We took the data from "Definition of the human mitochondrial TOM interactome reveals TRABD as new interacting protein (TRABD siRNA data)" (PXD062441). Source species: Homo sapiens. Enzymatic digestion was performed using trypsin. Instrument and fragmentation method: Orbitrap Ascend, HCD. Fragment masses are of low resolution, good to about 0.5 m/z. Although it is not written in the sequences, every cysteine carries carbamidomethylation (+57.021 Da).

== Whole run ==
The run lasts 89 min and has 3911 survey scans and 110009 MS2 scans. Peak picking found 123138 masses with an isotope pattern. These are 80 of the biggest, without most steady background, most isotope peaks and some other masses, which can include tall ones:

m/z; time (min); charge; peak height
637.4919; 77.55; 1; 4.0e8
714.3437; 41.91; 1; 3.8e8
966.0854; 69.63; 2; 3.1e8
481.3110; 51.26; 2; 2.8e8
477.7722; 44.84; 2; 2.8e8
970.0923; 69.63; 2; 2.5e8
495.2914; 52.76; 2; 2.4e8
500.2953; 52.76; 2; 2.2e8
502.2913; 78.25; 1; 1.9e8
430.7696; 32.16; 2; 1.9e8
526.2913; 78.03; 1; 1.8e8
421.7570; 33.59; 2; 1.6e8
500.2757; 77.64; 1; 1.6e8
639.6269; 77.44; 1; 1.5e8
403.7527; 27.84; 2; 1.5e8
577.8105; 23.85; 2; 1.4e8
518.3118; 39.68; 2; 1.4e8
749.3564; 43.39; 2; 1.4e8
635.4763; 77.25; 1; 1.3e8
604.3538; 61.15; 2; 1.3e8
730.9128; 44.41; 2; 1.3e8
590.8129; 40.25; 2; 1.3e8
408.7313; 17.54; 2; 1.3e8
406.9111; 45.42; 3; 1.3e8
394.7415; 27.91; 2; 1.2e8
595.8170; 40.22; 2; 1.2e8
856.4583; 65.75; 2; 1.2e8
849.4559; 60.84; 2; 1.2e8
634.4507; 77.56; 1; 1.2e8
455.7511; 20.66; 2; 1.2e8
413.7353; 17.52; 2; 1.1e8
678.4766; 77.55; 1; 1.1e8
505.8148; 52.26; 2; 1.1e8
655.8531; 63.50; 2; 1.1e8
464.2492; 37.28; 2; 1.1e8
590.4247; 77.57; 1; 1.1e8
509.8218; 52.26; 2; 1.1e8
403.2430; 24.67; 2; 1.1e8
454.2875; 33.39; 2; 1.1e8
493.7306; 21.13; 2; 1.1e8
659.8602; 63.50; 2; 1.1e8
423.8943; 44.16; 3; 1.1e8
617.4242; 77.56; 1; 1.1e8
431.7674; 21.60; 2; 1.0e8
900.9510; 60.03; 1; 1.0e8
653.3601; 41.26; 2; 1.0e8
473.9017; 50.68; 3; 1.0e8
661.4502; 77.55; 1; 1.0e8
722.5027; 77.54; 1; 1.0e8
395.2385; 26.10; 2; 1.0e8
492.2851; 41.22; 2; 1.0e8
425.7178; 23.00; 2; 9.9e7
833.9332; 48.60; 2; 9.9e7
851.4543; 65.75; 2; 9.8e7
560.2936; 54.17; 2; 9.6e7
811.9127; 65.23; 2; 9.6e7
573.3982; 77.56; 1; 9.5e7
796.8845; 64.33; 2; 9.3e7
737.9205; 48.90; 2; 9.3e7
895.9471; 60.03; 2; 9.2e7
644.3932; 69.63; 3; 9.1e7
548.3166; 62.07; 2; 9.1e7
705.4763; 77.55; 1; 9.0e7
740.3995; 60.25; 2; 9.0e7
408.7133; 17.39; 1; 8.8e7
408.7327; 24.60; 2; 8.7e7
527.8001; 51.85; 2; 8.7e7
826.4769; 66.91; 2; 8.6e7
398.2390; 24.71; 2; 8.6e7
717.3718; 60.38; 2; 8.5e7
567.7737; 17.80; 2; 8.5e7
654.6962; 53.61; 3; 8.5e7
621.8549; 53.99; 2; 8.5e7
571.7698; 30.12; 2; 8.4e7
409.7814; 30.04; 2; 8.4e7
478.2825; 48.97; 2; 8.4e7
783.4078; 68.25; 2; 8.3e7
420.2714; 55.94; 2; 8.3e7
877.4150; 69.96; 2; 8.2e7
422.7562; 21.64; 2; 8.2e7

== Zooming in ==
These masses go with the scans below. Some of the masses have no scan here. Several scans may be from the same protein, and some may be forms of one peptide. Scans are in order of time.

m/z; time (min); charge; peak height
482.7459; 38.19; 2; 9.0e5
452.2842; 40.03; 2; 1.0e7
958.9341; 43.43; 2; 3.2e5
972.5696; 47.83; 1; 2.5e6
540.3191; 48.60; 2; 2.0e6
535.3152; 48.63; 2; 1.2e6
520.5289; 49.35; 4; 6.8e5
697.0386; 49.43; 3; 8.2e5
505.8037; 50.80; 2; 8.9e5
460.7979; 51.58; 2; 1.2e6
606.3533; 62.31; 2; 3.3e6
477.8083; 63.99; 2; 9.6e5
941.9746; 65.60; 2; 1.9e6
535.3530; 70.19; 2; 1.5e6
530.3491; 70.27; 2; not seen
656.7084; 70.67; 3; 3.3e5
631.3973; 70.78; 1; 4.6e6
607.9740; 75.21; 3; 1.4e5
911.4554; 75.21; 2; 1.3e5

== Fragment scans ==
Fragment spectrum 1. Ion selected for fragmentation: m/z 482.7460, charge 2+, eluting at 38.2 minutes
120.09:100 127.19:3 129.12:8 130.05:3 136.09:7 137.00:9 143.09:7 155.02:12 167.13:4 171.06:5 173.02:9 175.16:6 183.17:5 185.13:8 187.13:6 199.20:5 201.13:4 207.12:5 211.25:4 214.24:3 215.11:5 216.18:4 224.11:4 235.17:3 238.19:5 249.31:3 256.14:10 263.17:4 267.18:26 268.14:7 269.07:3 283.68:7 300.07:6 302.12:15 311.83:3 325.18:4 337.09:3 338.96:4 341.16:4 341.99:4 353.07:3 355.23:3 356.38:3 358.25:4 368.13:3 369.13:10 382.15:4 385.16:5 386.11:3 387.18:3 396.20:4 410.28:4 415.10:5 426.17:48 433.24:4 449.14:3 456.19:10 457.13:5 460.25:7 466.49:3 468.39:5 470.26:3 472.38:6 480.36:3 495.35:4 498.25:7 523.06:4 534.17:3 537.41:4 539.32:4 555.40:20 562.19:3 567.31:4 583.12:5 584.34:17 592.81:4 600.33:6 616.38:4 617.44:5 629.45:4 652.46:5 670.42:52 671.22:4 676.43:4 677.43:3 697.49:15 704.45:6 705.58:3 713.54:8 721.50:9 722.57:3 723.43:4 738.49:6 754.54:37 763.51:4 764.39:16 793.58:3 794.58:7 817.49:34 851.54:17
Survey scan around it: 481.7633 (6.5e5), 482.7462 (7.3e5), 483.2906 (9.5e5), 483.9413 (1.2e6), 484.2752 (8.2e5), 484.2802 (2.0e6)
Likeliest peptide: FFDGELTK(+8.01)
P(correct): 0.99
Other possibilities: n/a
Protein: Glucosamine-6-phosphate deaminase 1 (GNPDA1, P46926)
Labelled peaks: 137.00 [y1-H2O], 155.02 [y1], 256.14 [y2], 267.18 [a2], 369.13 [y3], 382.15 [a3], 410.28 [b3], 498.25 [y4], 555.40 [y5], 670.42 [y6], 817.49 [y7]

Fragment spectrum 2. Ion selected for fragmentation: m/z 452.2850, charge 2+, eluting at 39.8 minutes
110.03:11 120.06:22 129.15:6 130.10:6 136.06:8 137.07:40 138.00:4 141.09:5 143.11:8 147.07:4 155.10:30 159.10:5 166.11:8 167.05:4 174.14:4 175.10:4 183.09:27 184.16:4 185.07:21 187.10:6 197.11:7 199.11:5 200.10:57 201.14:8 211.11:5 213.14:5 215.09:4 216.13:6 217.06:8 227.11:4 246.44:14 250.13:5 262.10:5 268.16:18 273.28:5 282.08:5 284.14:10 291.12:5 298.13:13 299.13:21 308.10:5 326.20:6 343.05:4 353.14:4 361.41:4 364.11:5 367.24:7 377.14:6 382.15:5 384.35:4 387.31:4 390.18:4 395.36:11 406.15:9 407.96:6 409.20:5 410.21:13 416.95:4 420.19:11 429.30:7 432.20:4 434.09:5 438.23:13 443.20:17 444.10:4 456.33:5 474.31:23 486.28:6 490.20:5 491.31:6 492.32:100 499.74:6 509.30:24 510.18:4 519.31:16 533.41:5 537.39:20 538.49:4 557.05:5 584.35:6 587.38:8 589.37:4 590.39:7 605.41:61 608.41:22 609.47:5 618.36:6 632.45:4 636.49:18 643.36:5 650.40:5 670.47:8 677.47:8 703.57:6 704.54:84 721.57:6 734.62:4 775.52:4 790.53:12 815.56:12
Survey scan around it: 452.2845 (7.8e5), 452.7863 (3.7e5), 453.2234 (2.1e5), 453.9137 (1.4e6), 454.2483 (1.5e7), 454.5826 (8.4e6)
Likeliest peptide: AQVLPPLR(+10.01)
P(correct): 0.99
Other possibilities: n/a
Protein: Chaperone Ric-8A (RIC8A, Q9NPQ8)
Labelled peaks: 183.09 [b2-NH3], 185.07 [y1], 200.10 [b2], 282.08 [b3-NH3], 298.13 [y2], 299.13 [b3], 395.36 [y3], 443.20 [parent-H2O(2+)], 474.31 [y4-H2O], 491.31 [b5-H2O], 492.32 [y4], 509.30 [b5], 510.18 [b5 iso1], 587.38 [y5-H2O], 589.37 [b6-NH3], 605.41 [y5], 704.54 [y6]

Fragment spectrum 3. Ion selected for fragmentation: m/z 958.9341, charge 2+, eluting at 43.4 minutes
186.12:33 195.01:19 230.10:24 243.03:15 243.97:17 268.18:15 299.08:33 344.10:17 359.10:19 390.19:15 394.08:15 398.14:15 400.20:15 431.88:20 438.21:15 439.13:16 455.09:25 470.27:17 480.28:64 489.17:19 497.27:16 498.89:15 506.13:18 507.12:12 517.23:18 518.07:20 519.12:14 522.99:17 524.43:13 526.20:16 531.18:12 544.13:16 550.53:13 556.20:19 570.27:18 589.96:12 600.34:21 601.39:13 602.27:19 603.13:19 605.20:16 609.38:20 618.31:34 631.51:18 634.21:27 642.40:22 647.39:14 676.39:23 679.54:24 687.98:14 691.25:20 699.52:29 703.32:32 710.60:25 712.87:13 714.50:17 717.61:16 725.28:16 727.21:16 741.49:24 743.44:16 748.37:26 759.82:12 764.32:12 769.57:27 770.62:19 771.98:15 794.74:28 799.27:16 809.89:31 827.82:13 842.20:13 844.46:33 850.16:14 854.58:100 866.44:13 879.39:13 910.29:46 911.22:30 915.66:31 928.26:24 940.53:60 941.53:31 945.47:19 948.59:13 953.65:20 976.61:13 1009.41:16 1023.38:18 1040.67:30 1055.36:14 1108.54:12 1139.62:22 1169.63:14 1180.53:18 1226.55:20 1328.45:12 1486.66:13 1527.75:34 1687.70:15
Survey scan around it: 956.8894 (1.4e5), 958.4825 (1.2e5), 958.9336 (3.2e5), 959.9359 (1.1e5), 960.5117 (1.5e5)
Likeliest peptide: TQCPTCCVTVTEPDLK(+8.01)
P(correct): 0.99
Other possibilities: n/a
Protein: E3 ubiquitin-protein ligase RAD18 (RAD18, Q9NS91)
Labelled peaks: 230.10 [b2], 268.18 [y2], 390.19 [b3], 470.27 [b4-NH3], 480.28 [y4], 570.27 [b5-H2O], 609.38 [y5], 748.37 [b6], 844.46 [y14(2+)], 910.29 [y8], 911.22 [y8 iso1], 1009.41 [y9], 1108.54 [b9], 1169.63 [y10], 1527.75 [y13], 1687.70 [y14]

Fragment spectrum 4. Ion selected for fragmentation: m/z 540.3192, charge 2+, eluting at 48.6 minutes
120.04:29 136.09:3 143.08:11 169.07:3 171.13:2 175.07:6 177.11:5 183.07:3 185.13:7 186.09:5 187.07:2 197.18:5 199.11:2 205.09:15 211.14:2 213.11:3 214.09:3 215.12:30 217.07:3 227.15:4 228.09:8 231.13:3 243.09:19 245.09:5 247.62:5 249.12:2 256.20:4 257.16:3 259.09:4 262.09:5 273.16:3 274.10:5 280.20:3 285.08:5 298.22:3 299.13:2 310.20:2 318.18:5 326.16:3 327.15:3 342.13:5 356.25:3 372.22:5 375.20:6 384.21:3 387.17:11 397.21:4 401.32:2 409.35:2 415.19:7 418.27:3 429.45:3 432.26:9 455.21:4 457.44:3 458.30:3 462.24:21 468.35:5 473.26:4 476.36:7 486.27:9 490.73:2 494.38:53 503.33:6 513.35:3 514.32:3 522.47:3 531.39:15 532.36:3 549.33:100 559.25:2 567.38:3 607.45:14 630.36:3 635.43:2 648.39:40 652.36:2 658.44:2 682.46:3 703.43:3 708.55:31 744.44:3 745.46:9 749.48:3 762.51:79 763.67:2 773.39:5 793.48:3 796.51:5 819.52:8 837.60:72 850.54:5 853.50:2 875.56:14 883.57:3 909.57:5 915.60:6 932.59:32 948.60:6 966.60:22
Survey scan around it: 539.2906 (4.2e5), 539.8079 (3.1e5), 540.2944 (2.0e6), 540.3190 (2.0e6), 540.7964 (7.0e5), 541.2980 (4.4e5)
Likeliest peptide: LEETLPVIR(+10.01)
P(correct): 0.99
Other possibilities: n/a
Protein: ATPase GET3 (GET3, O43681)
Labelled peaks: 185.13 [y1], 215.12 [a2], 243.09 [b2], 280.20 [y2-H2O], 298.22 [y2], 372.22 [b3], 455.21 [b4-H2O], 473.26 [b4], 494.38 [y4], 531.39 [parent-H2O(2+)], 607.45 [y5], 708.55 [y6], 819.52 [y7-H2O], 837.60 [y7], 948.60 [y8-H2O], 966.60 [y8]

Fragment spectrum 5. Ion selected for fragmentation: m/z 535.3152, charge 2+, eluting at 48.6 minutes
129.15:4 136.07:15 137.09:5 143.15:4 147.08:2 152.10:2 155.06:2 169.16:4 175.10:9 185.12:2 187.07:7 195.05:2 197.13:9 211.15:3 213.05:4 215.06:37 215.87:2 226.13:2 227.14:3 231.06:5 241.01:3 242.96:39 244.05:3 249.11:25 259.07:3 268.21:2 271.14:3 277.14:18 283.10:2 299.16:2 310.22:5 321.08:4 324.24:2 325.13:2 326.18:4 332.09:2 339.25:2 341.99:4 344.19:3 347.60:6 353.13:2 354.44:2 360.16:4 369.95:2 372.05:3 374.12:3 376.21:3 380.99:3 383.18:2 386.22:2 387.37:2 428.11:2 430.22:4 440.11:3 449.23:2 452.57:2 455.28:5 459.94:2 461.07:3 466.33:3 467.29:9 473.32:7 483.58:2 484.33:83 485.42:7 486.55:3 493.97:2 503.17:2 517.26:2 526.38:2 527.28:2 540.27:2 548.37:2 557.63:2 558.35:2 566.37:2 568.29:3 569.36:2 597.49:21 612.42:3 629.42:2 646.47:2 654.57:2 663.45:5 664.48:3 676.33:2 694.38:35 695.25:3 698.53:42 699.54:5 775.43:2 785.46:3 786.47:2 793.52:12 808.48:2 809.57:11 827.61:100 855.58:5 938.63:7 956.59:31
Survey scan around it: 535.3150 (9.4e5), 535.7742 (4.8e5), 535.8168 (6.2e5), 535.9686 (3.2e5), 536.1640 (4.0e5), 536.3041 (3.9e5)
Compared with scan 4, this peptide measures about 10.01 Da lighter. Shared peaks include that scan's b4. Moved by the same mass: that scan's y1 to 175.10, y4 to 484.33, y5 to 597.49, y6 to 698.53, y7 to 827.61.
Likeliest peptide: LEETLPVIR
P(correct): 0.99
Other possibilities: n/a
Protein: ATPase GET3 (GET3, O43681)
Labelled peaks: 175.10 [y1], 215.06 [a2], 242.96 [y4(2+)], 344.19 [a3], 387.37 [y3], 455.28 [b4-H2O], 467.29 [y4-NH3], 473.32 [b4], 484.33 [y4], 485.42 [y4 iso1], 597.49 [y5], 698.53 [y6], 699.54 [y6 iso1], 809.57 [y7-H2O], 827.61 [y7], 938.63 [y8-H2O], 956.59 [y8]

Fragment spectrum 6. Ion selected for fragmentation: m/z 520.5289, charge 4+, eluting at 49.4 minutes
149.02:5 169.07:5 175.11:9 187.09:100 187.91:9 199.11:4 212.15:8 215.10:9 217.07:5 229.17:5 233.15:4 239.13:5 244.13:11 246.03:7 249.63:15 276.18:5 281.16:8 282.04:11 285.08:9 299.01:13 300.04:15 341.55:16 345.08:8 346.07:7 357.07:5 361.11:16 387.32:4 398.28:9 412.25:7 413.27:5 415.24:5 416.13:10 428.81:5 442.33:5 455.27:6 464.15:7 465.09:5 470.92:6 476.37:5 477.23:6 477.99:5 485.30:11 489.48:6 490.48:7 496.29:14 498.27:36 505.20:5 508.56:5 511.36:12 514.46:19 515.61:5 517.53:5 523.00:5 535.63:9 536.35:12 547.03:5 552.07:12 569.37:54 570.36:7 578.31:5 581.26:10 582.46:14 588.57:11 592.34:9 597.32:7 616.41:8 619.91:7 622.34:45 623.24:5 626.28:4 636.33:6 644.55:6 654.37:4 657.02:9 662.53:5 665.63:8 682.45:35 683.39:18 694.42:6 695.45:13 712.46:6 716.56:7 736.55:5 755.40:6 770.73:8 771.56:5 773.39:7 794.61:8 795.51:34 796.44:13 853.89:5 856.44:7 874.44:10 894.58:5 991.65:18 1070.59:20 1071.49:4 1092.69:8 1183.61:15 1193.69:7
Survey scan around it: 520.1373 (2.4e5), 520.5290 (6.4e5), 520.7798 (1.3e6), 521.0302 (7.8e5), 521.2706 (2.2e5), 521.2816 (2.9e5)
Likeliest peptide: TITGFQTHTTPVLLAHGER
P(correct): 0.99
Other possibilities: n/a
Protein: 26S proteasome non-ATPase regulatory subunit 2 (PSMD2, Q13200)
Labelled peaks: 175.11 [y1], 187.09 [a2 or b4(2+)], 215.10 [b2], 249.63 [y4(2+)], 361.11 [y3], 398.28 [y7(2+)], 485.30 [b9-H2O(2+)], 496.29 [y9(2+)], 498.27 [y4], 547.03 [y10(2+)], 569.37 [y5], 570.36 [y5 iso1], 622.34 [y17(3+)], 657.02 [y12-H2O(2+)], 682.45 [y6], 683.39 [y6 iso1], 716.56 [y13(2+)], 795.51 [y7], 796.44 [y7 iso1], 894.58 [y8], 991.65 [y9], 1070.59 [b10-H2O], 1071.49 [b10-H2O iso1], 1092.69 [y10], 1193.69 [y11]

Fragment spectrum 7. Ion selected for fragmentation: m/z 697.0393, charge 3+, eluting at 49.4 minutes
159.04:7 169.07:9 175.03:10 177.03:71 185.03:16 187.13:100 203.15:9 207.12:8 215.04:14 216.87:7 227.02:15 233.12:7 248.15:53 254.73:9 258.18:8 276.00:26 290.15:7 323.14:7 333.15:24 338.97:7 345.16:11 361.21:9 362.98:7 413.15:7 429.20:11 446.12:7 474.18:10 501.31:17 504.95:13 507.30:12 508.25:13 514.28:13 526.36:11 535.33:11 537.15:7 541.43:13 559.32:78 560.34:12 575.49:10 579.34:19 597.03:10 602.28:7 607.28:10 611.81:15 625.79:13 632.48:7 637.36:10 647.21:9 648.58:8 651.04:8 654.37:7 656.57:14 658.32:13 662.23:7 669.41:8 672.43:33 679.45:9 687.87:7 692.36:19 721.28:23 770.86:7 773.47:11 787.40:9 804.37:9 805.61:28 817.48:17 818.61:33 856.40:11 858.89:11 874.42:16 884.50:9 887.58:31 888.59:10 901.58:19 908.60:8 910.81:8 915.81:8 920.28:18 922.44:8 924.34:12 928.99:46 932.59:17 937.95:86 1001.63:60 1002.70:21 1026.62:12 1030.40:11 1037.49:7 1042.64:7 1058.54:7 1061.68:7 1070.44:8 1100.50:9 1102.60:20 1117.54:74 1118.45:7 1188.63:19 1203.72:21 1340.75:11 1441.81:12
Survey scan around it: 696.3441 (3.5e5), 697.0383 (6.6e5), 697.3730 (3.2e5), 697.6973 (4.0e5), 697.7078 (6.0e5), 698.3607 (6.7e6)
Compared with scan 6, this peptide measures about 10.01 Da heavier. Recurring here: scan 6's b2. Shifted by that mass, divided by the ion's charge: that scan's y1 to 185.03, y4 to 508.25, y4(2+) to 254.73, y5 to 579.34, y6 to 692.36.
Likeliest peptide: TITGFQTHTTPVLLAHGER(+10.01)
P(correct): 0.99
Other possibilities: n/a
Protein: 26S proteasome non-ATPase regulatory subunit 2 (PSMD2, Q13200)
Labelled peaks: 185.03 [y1], 187.13 [a2], 215.04 [b2], 254.73 [y4(2+)], 290.15 [y5(2+)], 501.31 [y9(2+)], 508.25 [y4], 579.34 [y5], 602.28 [y11(2+)], 648.58 [b6], 692.36 [y6], 805.61 [y7], 858.89 [y15(2+)], 887.58 [y16(2+)], 928.99 [y17-H2O(2+)], 937.95 [y17(2+)], 1001.63 [y9], 1002.70 [y9 iso1], 1102.60 [y10], 1203.72 [y11], 1340.75 [y12], 1441.81 [y13]

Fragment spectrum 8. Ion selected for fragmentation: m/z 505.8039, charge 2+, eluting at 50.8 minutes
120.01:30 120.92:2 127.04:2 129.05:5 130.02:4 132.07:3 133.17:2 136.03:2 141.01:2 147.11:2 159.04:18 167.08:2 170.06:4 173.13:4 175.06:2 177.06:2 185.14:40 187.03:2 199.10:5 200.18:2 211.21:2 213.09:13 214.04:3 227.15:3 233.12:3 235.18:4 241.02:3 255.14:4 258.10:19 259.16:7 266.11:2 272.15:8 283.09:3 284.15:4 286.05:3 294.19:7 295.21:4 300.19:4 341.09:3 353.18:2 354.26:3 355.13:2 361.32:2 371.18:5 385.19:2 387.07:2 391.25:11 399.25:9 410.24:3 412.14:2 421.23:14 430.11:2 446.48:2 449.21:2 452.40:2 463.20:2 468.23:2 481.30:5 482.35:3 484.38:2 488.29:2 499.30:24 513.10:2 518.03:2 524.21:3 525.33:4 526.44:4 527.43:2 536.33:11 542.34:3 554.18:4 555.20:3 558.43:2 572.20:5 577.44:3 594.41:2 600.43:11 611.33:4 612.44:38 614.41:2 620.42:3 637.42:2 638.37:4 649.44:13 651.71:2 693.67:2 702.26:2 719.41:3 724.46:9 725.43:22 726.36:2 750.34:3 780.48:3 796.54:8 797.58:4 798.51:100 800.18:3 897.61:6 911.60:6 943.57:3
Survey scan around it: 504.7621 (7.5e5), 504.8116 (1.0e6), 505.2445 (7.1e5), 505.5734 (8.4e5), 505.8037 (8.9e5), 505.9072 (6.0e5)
Likeliest peptide: VIWLQSVR(+10.01)
P(correct): 0.99
Other possibilities: n/a
Protein: Chaperone Ric-8A (RIC8A, Q9NPQ8)
Labelled peaks: 159.04 [immonium W], 185.14 [y1 or a2], 213.09 [b2], 284.15 [y2], 353.18 [y3-H2O], 354.26 [y3-NH3], 399.25 [b3], 481.30 [y4-H2O], 499.30 [y4], 594.41 [y5-H2O], 612.44 [y5], 780.48 [y6-H2O], 798.51 [y6], 911.60 [y7]

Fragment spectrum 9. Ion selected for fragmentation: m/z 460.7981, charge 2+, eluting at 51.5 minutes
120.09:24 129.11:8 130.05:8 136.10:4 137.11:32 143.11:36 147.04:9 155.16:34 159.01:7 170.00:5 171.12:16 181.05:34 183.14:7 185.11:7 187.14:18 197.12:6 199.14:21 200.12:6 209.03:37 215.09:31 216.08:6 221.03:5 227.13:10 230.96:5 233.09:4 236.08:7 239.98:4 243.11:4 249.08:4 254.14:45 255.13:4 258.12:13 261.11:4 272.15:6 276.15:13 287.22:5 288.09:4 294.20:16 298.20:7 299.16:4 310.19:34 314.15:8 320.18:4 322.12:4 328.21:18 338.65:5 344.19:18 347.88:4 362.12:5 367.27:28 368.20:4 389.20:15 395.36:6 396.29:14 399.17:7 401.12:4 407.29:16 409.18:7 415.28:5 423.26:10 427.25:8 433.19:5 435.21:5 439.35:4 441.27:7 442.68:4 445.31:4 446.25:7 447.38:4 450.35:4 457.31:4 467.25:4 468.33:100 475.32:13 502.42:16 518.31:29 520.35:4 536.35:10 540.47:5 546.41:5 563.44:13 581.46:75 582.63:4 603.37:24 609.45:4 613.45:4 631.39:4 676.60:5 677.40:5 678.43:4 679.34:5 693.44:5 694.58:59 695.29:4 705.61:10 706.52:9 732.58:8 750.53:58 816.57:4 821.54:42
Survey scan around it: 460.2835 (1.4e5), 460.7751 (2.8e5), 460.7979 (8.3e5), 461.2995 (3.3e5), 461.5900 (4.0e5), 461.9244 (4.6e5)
Likeliest peptide: EPLLTLVK(+8.01)
P(correct): 0.99
Other possibilities: n/a
Protein: 26S proteasome non-ATPase regulatory subunit 2 (PSMD2, Q13200)
Labelled peaks: 137.11 [y1-H2O], 155.16 [y1], 199.14 [a2], 209.03 [b2-H2O], 227.13 [b2], 254.14 [y2], 322.12 [b3-H2O], 367.27 [y3], 368.20 [y3 iso1], 396.29 [y7(2+)], 450.35 [y4-H2O], 468.33 [y4], 536.35 [b5-H2O], 563.44 [y5-H2O], 581.46 [y5], 582.63 [y5 iso1], 694.58 [y6]

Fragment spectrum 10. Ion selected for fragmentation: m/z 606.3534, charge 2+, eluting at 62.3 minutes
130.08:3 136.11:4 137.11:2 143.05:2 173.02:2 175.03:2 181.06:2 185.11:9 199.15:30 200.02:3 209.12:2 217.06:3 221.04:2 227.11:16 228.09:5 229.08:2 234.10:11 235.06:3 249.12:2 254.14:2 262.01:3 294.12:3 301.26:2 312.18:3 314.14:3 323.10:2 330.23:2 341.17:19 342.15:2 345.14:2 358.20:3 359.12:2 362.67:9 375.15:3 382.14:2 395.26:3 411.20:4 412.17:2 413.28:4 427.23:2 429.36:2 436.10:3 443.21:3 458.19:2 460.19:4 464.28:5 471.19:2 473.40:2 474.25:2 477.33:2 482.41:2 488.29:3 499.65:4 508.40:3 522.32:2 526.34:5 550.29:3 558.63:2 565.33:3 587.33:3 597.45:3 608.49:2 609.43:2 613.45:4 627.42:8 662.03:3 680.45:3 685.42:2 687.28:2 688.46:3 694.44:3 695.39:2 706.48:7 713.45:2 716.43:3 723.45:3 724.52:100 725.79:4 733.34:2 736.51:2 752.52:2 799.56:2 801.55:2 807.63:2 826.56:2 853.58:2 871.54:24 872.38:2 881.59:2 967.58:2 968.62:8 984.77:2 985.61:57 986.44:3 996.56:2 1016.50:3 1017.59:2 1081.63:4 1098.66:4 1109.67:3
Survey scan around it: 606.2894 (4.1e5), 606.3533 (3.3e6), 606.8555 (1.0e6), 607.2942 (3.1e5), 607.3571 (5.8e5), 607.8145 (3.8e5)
Likeliest peptide: LLNFPTIVER(+10.01)
P(correct): 0.99
Other possibilities: n/a
Protein: ATPase GET3 (GET3, O43681)
Labelled peaks: 185.11 [y1], 199.15 [a2], 227.11 [b2], 341.17 [b3], 362.67 [y6(2+)], 395.26 [y3-H2O], 413.28 [y3], 488.29 [b4], 508.40 [y4-H2O], 526.34 [y4], 627.42 [y5], 706.48 [y6-H2O], 724.52 [y6], 799.56 [b7], 853.58 [y7-H2O], 871.54 [y7], 872.38 [y7 iso1], 881.59 [b8-NH3], 968.62 [y8-NH3], 985.61 [y8], 986.44 [y8 iso1], 1081.63 [y9-NH3], 1098.66 [y9]

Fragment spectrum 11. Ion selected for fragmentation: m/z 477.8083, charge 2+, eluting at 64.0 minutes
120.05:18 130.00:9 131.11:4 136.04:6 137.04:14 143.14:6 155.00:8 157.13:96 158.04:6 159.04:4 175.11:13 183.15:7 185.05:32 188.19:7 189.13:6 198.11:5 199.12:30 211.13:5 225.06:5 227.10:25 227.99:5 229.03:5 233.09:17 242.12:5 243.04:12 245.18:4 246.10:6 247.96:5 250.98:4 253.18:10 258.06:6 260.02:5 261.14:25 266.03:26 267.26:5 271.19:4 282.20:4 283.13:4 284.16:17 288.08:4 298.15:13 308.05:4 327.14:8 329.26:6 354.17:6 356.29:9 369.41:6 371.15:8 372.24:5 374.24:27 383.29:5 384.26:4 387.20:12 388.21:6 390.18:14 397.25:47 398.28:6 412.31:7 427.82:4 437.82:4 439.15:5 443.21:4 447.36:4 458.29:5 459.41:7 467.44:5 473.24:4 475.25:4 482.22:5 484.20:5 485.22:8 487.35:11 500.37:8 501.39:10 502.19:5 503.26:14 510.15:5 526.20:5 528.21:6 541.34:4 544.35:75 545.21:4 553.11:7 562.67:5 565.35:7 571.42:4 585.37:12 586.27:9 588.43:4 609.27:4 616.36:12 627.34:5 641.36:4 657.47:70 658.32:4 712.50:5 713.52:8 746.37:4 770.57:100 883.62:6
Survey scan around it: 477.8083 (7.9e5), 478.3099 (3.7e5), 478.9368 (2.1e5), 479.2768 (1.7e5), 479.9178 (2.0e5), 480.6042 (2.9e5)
Likeliest peptide: ALLIFLEK(+8.01)
P(correct): 0.99
Other possibilities: n/a
Protein: Chaperone Ric-8A (RIC8A, Q9NPQ8)
Labelled peaks: 120.05 [immonium F], 137.04 [y1-H2O], 155.00 [y1], 157.13 [a2], 185.05 [b2], 284.16 [y2], 298.15 [b3], 397.25 [y3], 398.28 [y3 iso1], 544.35 [y4], 545.21 [y4 iso1], 657.47 [y5], 658.32 [y5 iso1], 770.57 [y6], 883.62 [y7]

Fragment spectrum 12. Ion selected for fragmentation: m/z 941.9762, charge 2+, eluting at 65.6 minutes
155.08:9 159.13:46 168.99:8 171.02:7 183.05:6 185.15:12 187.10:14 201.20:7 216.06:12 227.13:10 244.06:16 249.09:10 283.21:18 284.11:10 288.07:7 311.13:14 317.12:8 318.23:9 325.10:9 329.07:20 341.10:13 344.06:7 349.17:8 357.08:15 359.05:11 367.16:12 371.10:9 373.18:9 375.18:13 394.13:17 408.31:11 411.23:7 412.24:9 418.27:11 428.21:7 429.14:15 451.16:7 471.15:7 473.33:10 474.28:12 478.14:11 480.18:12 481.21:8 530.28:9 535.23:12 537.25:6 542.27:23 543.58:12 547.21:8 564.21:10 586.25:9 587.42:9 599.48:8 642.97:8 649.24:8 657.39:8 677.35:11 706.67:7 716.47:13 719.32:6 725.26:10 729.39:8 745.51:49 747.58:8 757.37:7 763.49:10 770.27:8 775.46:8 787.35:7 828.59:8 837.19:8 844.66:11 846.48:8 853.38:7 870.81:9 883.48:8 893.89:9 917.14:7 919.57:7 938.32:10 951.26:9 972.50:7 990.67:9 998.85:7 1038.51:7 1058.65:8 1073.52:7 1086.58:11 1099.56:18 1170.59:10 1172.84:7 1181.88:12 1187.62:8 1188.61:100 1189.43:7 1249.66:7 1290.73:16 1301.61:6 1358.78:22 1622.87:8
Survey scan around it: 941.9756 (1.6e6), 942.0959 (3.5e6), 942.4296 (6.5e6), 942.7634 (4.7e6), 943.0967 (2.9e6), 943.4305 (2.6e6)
Likeliest peptide: YFTLGLPTGSTPLGCYK(+8.01)
P(correct): 0.99
Other possibilities: n/a
Protein: Glucosamine-6-phosphate deaminase 1 (GNPDA1, P46926) (or a close relative)
Labelled peaks: 155.08 [y1], 283.21 [a2], 311.13 [b2], 318.23 [y2], 394.13 [b3-H2O], 412.24 [b3], 478.14 [y3], 535.23 [y4], 537.25 [y10-H2O(2+)], 564.21 [b5-H2O], 677.35 [b6-H2O], 745.51 [y6], 775.46 [b7-NH3], 846.48 [y7], 972.50 [y9-H2O], 1073.52 [y10-H2O], 1170.59 [y11-H2O], 1188.61 [y11], 1189.43 [y11 iso1], 1301.61 [y12], 1358.78 [y13]

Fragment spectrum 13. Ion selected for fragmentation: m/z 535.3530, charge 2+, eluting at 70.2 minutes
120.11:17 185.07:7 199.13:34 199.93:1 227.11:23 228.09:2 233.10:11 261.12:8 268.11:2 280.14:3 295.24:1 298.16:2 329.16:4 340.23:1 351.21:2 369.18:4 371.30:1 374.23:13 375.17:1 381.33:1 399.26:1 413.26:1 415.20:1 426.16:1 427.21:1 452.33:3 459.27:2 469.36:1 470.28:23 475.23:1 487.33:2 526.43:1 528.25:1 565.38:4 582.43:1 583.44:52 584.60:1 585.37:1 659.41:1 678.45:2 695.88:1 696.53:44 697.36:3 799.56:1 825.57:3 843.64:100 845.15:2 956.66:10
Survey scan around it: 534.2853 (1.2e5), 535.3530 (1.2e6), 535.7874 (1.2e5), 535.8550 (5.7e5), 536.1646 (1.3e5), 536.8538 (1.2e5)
Likeliest peptide: LLFLLTALR(+10.01)
P(correct): 0.99
Other possibilities: n/a
Protein: Chaperone Ric-8A (RIC8A, Q9NPQ8)
Labelled peaks: 120.11 [immonium F], 185.07 [y1], 199.13 [a2], 227.11 [b2], 280.14 [y2-H2O], 298.16 [y2], 369.18 [y3], 374.23 [b3], 375.17 [b3 iso1], 452.33 [y4-H2O], 470.28 [y4], 565.38 [y5-H2O], 583.44 [y5], 584.60 [y5 iso1], 696.53 [y6], 697.36 [y6 iso1], 825.57 [y7-H2O], 843.64 [y7], 956.66 [y8]

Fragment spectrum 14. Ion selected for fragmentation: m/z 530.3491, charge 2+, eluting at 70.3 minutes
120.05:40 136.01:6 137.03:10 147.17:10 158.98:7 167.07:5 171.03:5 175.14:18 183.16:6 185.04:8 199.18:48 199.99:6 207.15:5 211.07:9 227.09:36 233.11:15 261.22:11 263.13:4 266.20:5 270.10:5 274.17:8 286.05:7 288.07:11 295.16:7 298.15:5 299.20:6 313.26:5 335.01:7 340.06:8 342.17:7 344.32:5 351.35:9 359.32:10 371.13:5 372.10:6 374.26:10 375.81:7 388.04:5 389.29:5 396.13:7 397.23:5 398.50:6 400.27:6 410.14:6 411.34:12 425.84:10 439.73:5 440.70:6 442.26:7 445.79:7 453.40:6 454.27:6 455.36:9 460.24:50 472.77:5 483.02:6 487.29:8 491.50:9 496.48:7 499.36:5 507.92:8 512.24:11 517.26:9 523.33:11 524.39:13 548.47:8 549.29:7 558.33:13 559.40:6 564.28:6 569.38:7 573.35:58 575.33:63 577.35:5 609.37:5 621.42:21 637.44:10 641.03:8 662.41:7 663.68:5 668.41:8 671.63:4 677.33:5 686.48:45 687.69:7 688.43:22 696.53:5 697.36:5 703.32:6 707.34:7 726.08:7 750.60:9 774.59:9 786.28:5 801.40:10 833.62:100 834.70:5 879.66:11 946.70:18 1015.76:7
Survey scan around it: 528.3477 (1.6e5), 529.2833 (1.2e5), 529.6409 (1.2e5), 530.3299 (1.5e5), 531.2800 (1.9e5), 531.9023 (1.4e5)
Against scan 13, this peptide measures about 10.01 Da lighter. Recurring here: that scan's b2 and b3. Moved by the same mass: scan 13's y1 to 175.14, y2 to 288.07, y3 to 359.32, y4 to 460.24, y5 to 573.35.
Likeliest peptide: LLFLLTALR
P(correct): 0.99
Other possibilities: n/a
Protein: Chaperone Ric-8A (RIC8A, Q9NPQ8)
Labelled peaks: 120.05 [immonium F], 175.14 [y1], 199.18 [a2], 227.09 [b2], 288.07 [y2], 359.32 [y3], 374.26 [b3], 442.26 [y4-H2O], 460.24 [y4], 487.29 [b4], 573.35 [y5], 668.41 [y6-H2O], 686.48 [y6], 833.62 [y7], 834.70 [y7 iso1], 946.70 [y8]

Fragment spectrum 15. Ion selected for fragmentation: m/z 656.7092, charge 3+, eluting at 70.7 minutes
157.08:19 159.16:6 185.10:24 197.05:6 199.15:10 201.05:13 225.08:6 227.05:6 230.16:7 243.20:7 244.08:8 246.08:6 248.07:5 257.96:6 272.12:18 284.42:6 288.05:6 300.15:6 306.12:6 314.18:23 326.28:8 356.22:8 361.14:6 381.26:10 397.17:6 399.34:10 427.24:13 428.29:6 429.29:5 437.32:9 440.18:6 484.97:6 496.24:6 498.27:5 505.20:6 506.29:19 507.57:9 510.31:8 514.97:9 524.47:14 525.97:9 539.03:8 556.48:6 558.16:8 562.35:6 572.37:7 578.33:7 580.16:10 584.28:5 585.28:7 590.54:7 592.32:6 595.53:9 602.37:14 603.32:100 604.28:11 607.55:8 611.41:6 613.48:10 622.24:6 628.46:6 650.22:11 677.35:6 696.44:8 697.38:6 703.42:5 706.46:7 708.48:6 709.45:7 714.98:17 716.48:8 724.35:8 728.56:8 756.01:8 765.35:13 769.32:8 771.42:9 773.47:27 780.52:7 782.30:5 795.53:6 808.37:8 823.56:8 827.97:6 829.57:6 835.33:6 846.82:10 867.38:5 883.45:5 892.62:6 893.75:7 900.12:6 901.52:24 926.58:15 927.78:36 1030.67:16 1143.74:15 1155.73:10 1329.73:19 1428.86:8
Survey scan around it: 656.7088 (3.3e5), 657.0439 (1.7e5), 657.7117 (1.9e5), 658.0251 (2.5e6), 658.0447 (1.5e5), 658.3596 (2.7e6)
Likeliest peptide: LAELLVSVLEQGLPPSHR(+10.01)
P(correct): 0.99
Other possibilities: n/a
Protein: Chaperone Ric-8A (RIC8A, Q9NPQ8)
Labelled peaks: 157.08 [a2], 185.10 [y1 or b2], 314.18 [b3], 427.24 [b4], 506.29 [y4], 514.97 [y14(3+)], 572.37 [y10(2+)], 585.28 [y5-H2O], 595.53 [y16(3+)], 603.32 [y5], 604.28 [y5 iso1], 611.41 [a6], 708.48 [b7-H2O], 714.98 [y13(2+)], 716.48 [y6], 771.42 [y14(2+) or b15-H2O(2+)], 773.47 [y7], 780.52 [b15(2+)], 827.97 [y15(2+)], 901.52 [y8], 927.78 [y17(2+)], 1030.67 [y9], 1143.74 [y10], 1329.73 [y12], 1428.86 [y13]

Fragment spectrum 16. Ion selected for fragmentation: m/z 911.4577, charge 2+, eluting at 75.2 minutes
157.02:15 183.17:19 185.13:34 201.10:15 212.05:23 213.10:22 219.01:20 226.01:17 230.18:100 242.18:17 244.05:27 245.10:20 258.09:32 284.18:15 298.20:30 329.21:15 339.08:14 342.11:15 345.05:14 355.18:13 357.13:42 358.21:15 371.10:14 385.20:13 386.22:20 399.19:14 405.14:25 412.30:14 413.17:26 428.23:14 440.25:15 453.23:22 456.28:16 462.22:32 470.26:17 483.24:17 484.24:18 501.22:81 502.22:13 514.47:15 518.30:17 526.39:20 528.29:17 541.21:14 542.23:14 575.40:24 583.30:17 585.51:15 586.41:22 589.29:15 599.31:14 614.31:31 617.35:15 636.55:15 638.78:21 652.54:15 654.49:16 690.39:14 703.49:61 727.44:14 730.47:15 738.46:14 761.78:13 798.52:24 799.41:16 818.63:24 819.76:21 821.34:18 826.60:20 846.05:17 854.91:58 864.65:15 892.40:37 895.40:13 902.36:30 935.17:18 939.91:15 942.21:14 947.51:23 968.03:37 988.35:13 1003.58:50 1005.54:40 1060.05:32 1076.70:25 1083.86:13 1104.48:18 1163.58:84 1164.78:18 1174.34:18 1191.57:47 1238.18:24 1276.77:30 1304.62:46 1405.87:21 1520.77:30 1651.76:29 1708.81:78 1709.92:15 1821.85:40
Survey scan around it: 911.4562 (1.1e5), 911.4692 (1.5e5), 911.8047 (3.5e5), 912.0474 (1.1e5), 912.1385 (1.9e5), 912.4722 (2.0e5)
Likeliest peptide: FAADIISVLAMTMSGER(+10.01)
P(correct): 0.90
Other possibilities: n/a
Protein: 26S proteasome non-ATPase regulatory subunit 2 (PSMD2, Q13200)
Labelled peaks: 185.13 [y1], 201.10 [b2-H2O], 219.01 [b2], 371.10 [y3], 405.14 [b4], 440.25 [y4-H2O], 518.30 [b5], 589.29 [y5], 690.39 [y6 or a7], 821.34 [y7], 892.40 [y8], 902.36 [parent-H2O(2+)], 1005.54 [y9], 1104.48 [y10], 1191.57 [y11], 1304.62 [y12]

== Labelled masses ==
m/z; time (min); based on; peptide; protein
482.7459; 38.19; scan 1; FFDGELTK(+8.01); GNPDA1
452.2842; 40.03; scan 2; AQVLPPLR(+10.01); RIC8A
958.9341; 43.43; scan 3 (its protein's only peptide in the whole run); TQCPTCCVTVTEPDLK(+8.01); RAD18 (rests on one peptide)
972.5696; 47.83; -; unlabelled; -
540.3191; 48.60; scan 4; LEETLPVIR(+10.01); GET3
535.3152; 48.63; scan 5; LEETLPVIR; GET3
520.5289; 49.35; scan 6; TITGFQTHTTPVLLAHGER; PSMD2
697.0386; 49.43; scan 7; TITGFQTHTTPVLLAHGER(+10.01); PSMD2
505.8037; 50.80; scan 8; VIWLQSVR(+10.01); RIC8A
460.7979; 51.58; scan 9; EPLLTLVK(+8.01); PSMD2
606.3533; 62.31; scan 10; LLNFPTIVER(+10.01); GET3
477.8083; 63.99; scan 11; ALLIFLEK(+8.01); RIC8A
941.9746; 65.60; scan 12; YFTLGLPTGSTPLGCYK(+8.01); GNPDA1 (or a close relative)
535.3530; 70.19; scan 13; LLFLLTALR(+10.01); RIC8A
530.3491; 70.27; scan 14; LLFLLTALR; RIC8A
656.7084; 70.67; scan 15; LAELLVSVLEQGLPPSHR(+10.01); RIC8A
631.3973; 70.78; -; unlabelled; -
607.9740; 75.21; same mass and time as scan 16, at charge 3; FAADIISVLAMTMSGER(+10.01); PSMD2
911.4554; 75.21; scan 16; FAADIISVLAMTMSGER(+10.01); PSMD2

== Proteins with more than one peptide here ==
- Scans 1 and 12: 2 peptides of Glucosamine-6-phosphate deaminase 1 (GNPDA1, P46926). These scans cover residues 34-50 and 173-180 of its 289 residues. 1 of the peptides could also come from a close relative.
- Scans 2, 8, 11, 13, 14 and 15: 5 peptides of Chaperone Ric-8A (RIC8A, Q9NPQ8). These scans cover residues 46-71, 167-175, 312-319 and 354-361 of its 531 residues.
- Scans 4, 5 and 10: 2 peptides of ATPase GET3 (GET3, O43681). These scans cover residues 176-185 and 222-230 of its 348 residues.
- Scans 6, 7, 9 and 16: 3 peptides of 26S proteasome non-ATPase regulatory subunit 2 (PSMD2, Q13200). These scans cover residues 121-137, 182-189 and 861-879 of its 908 residues.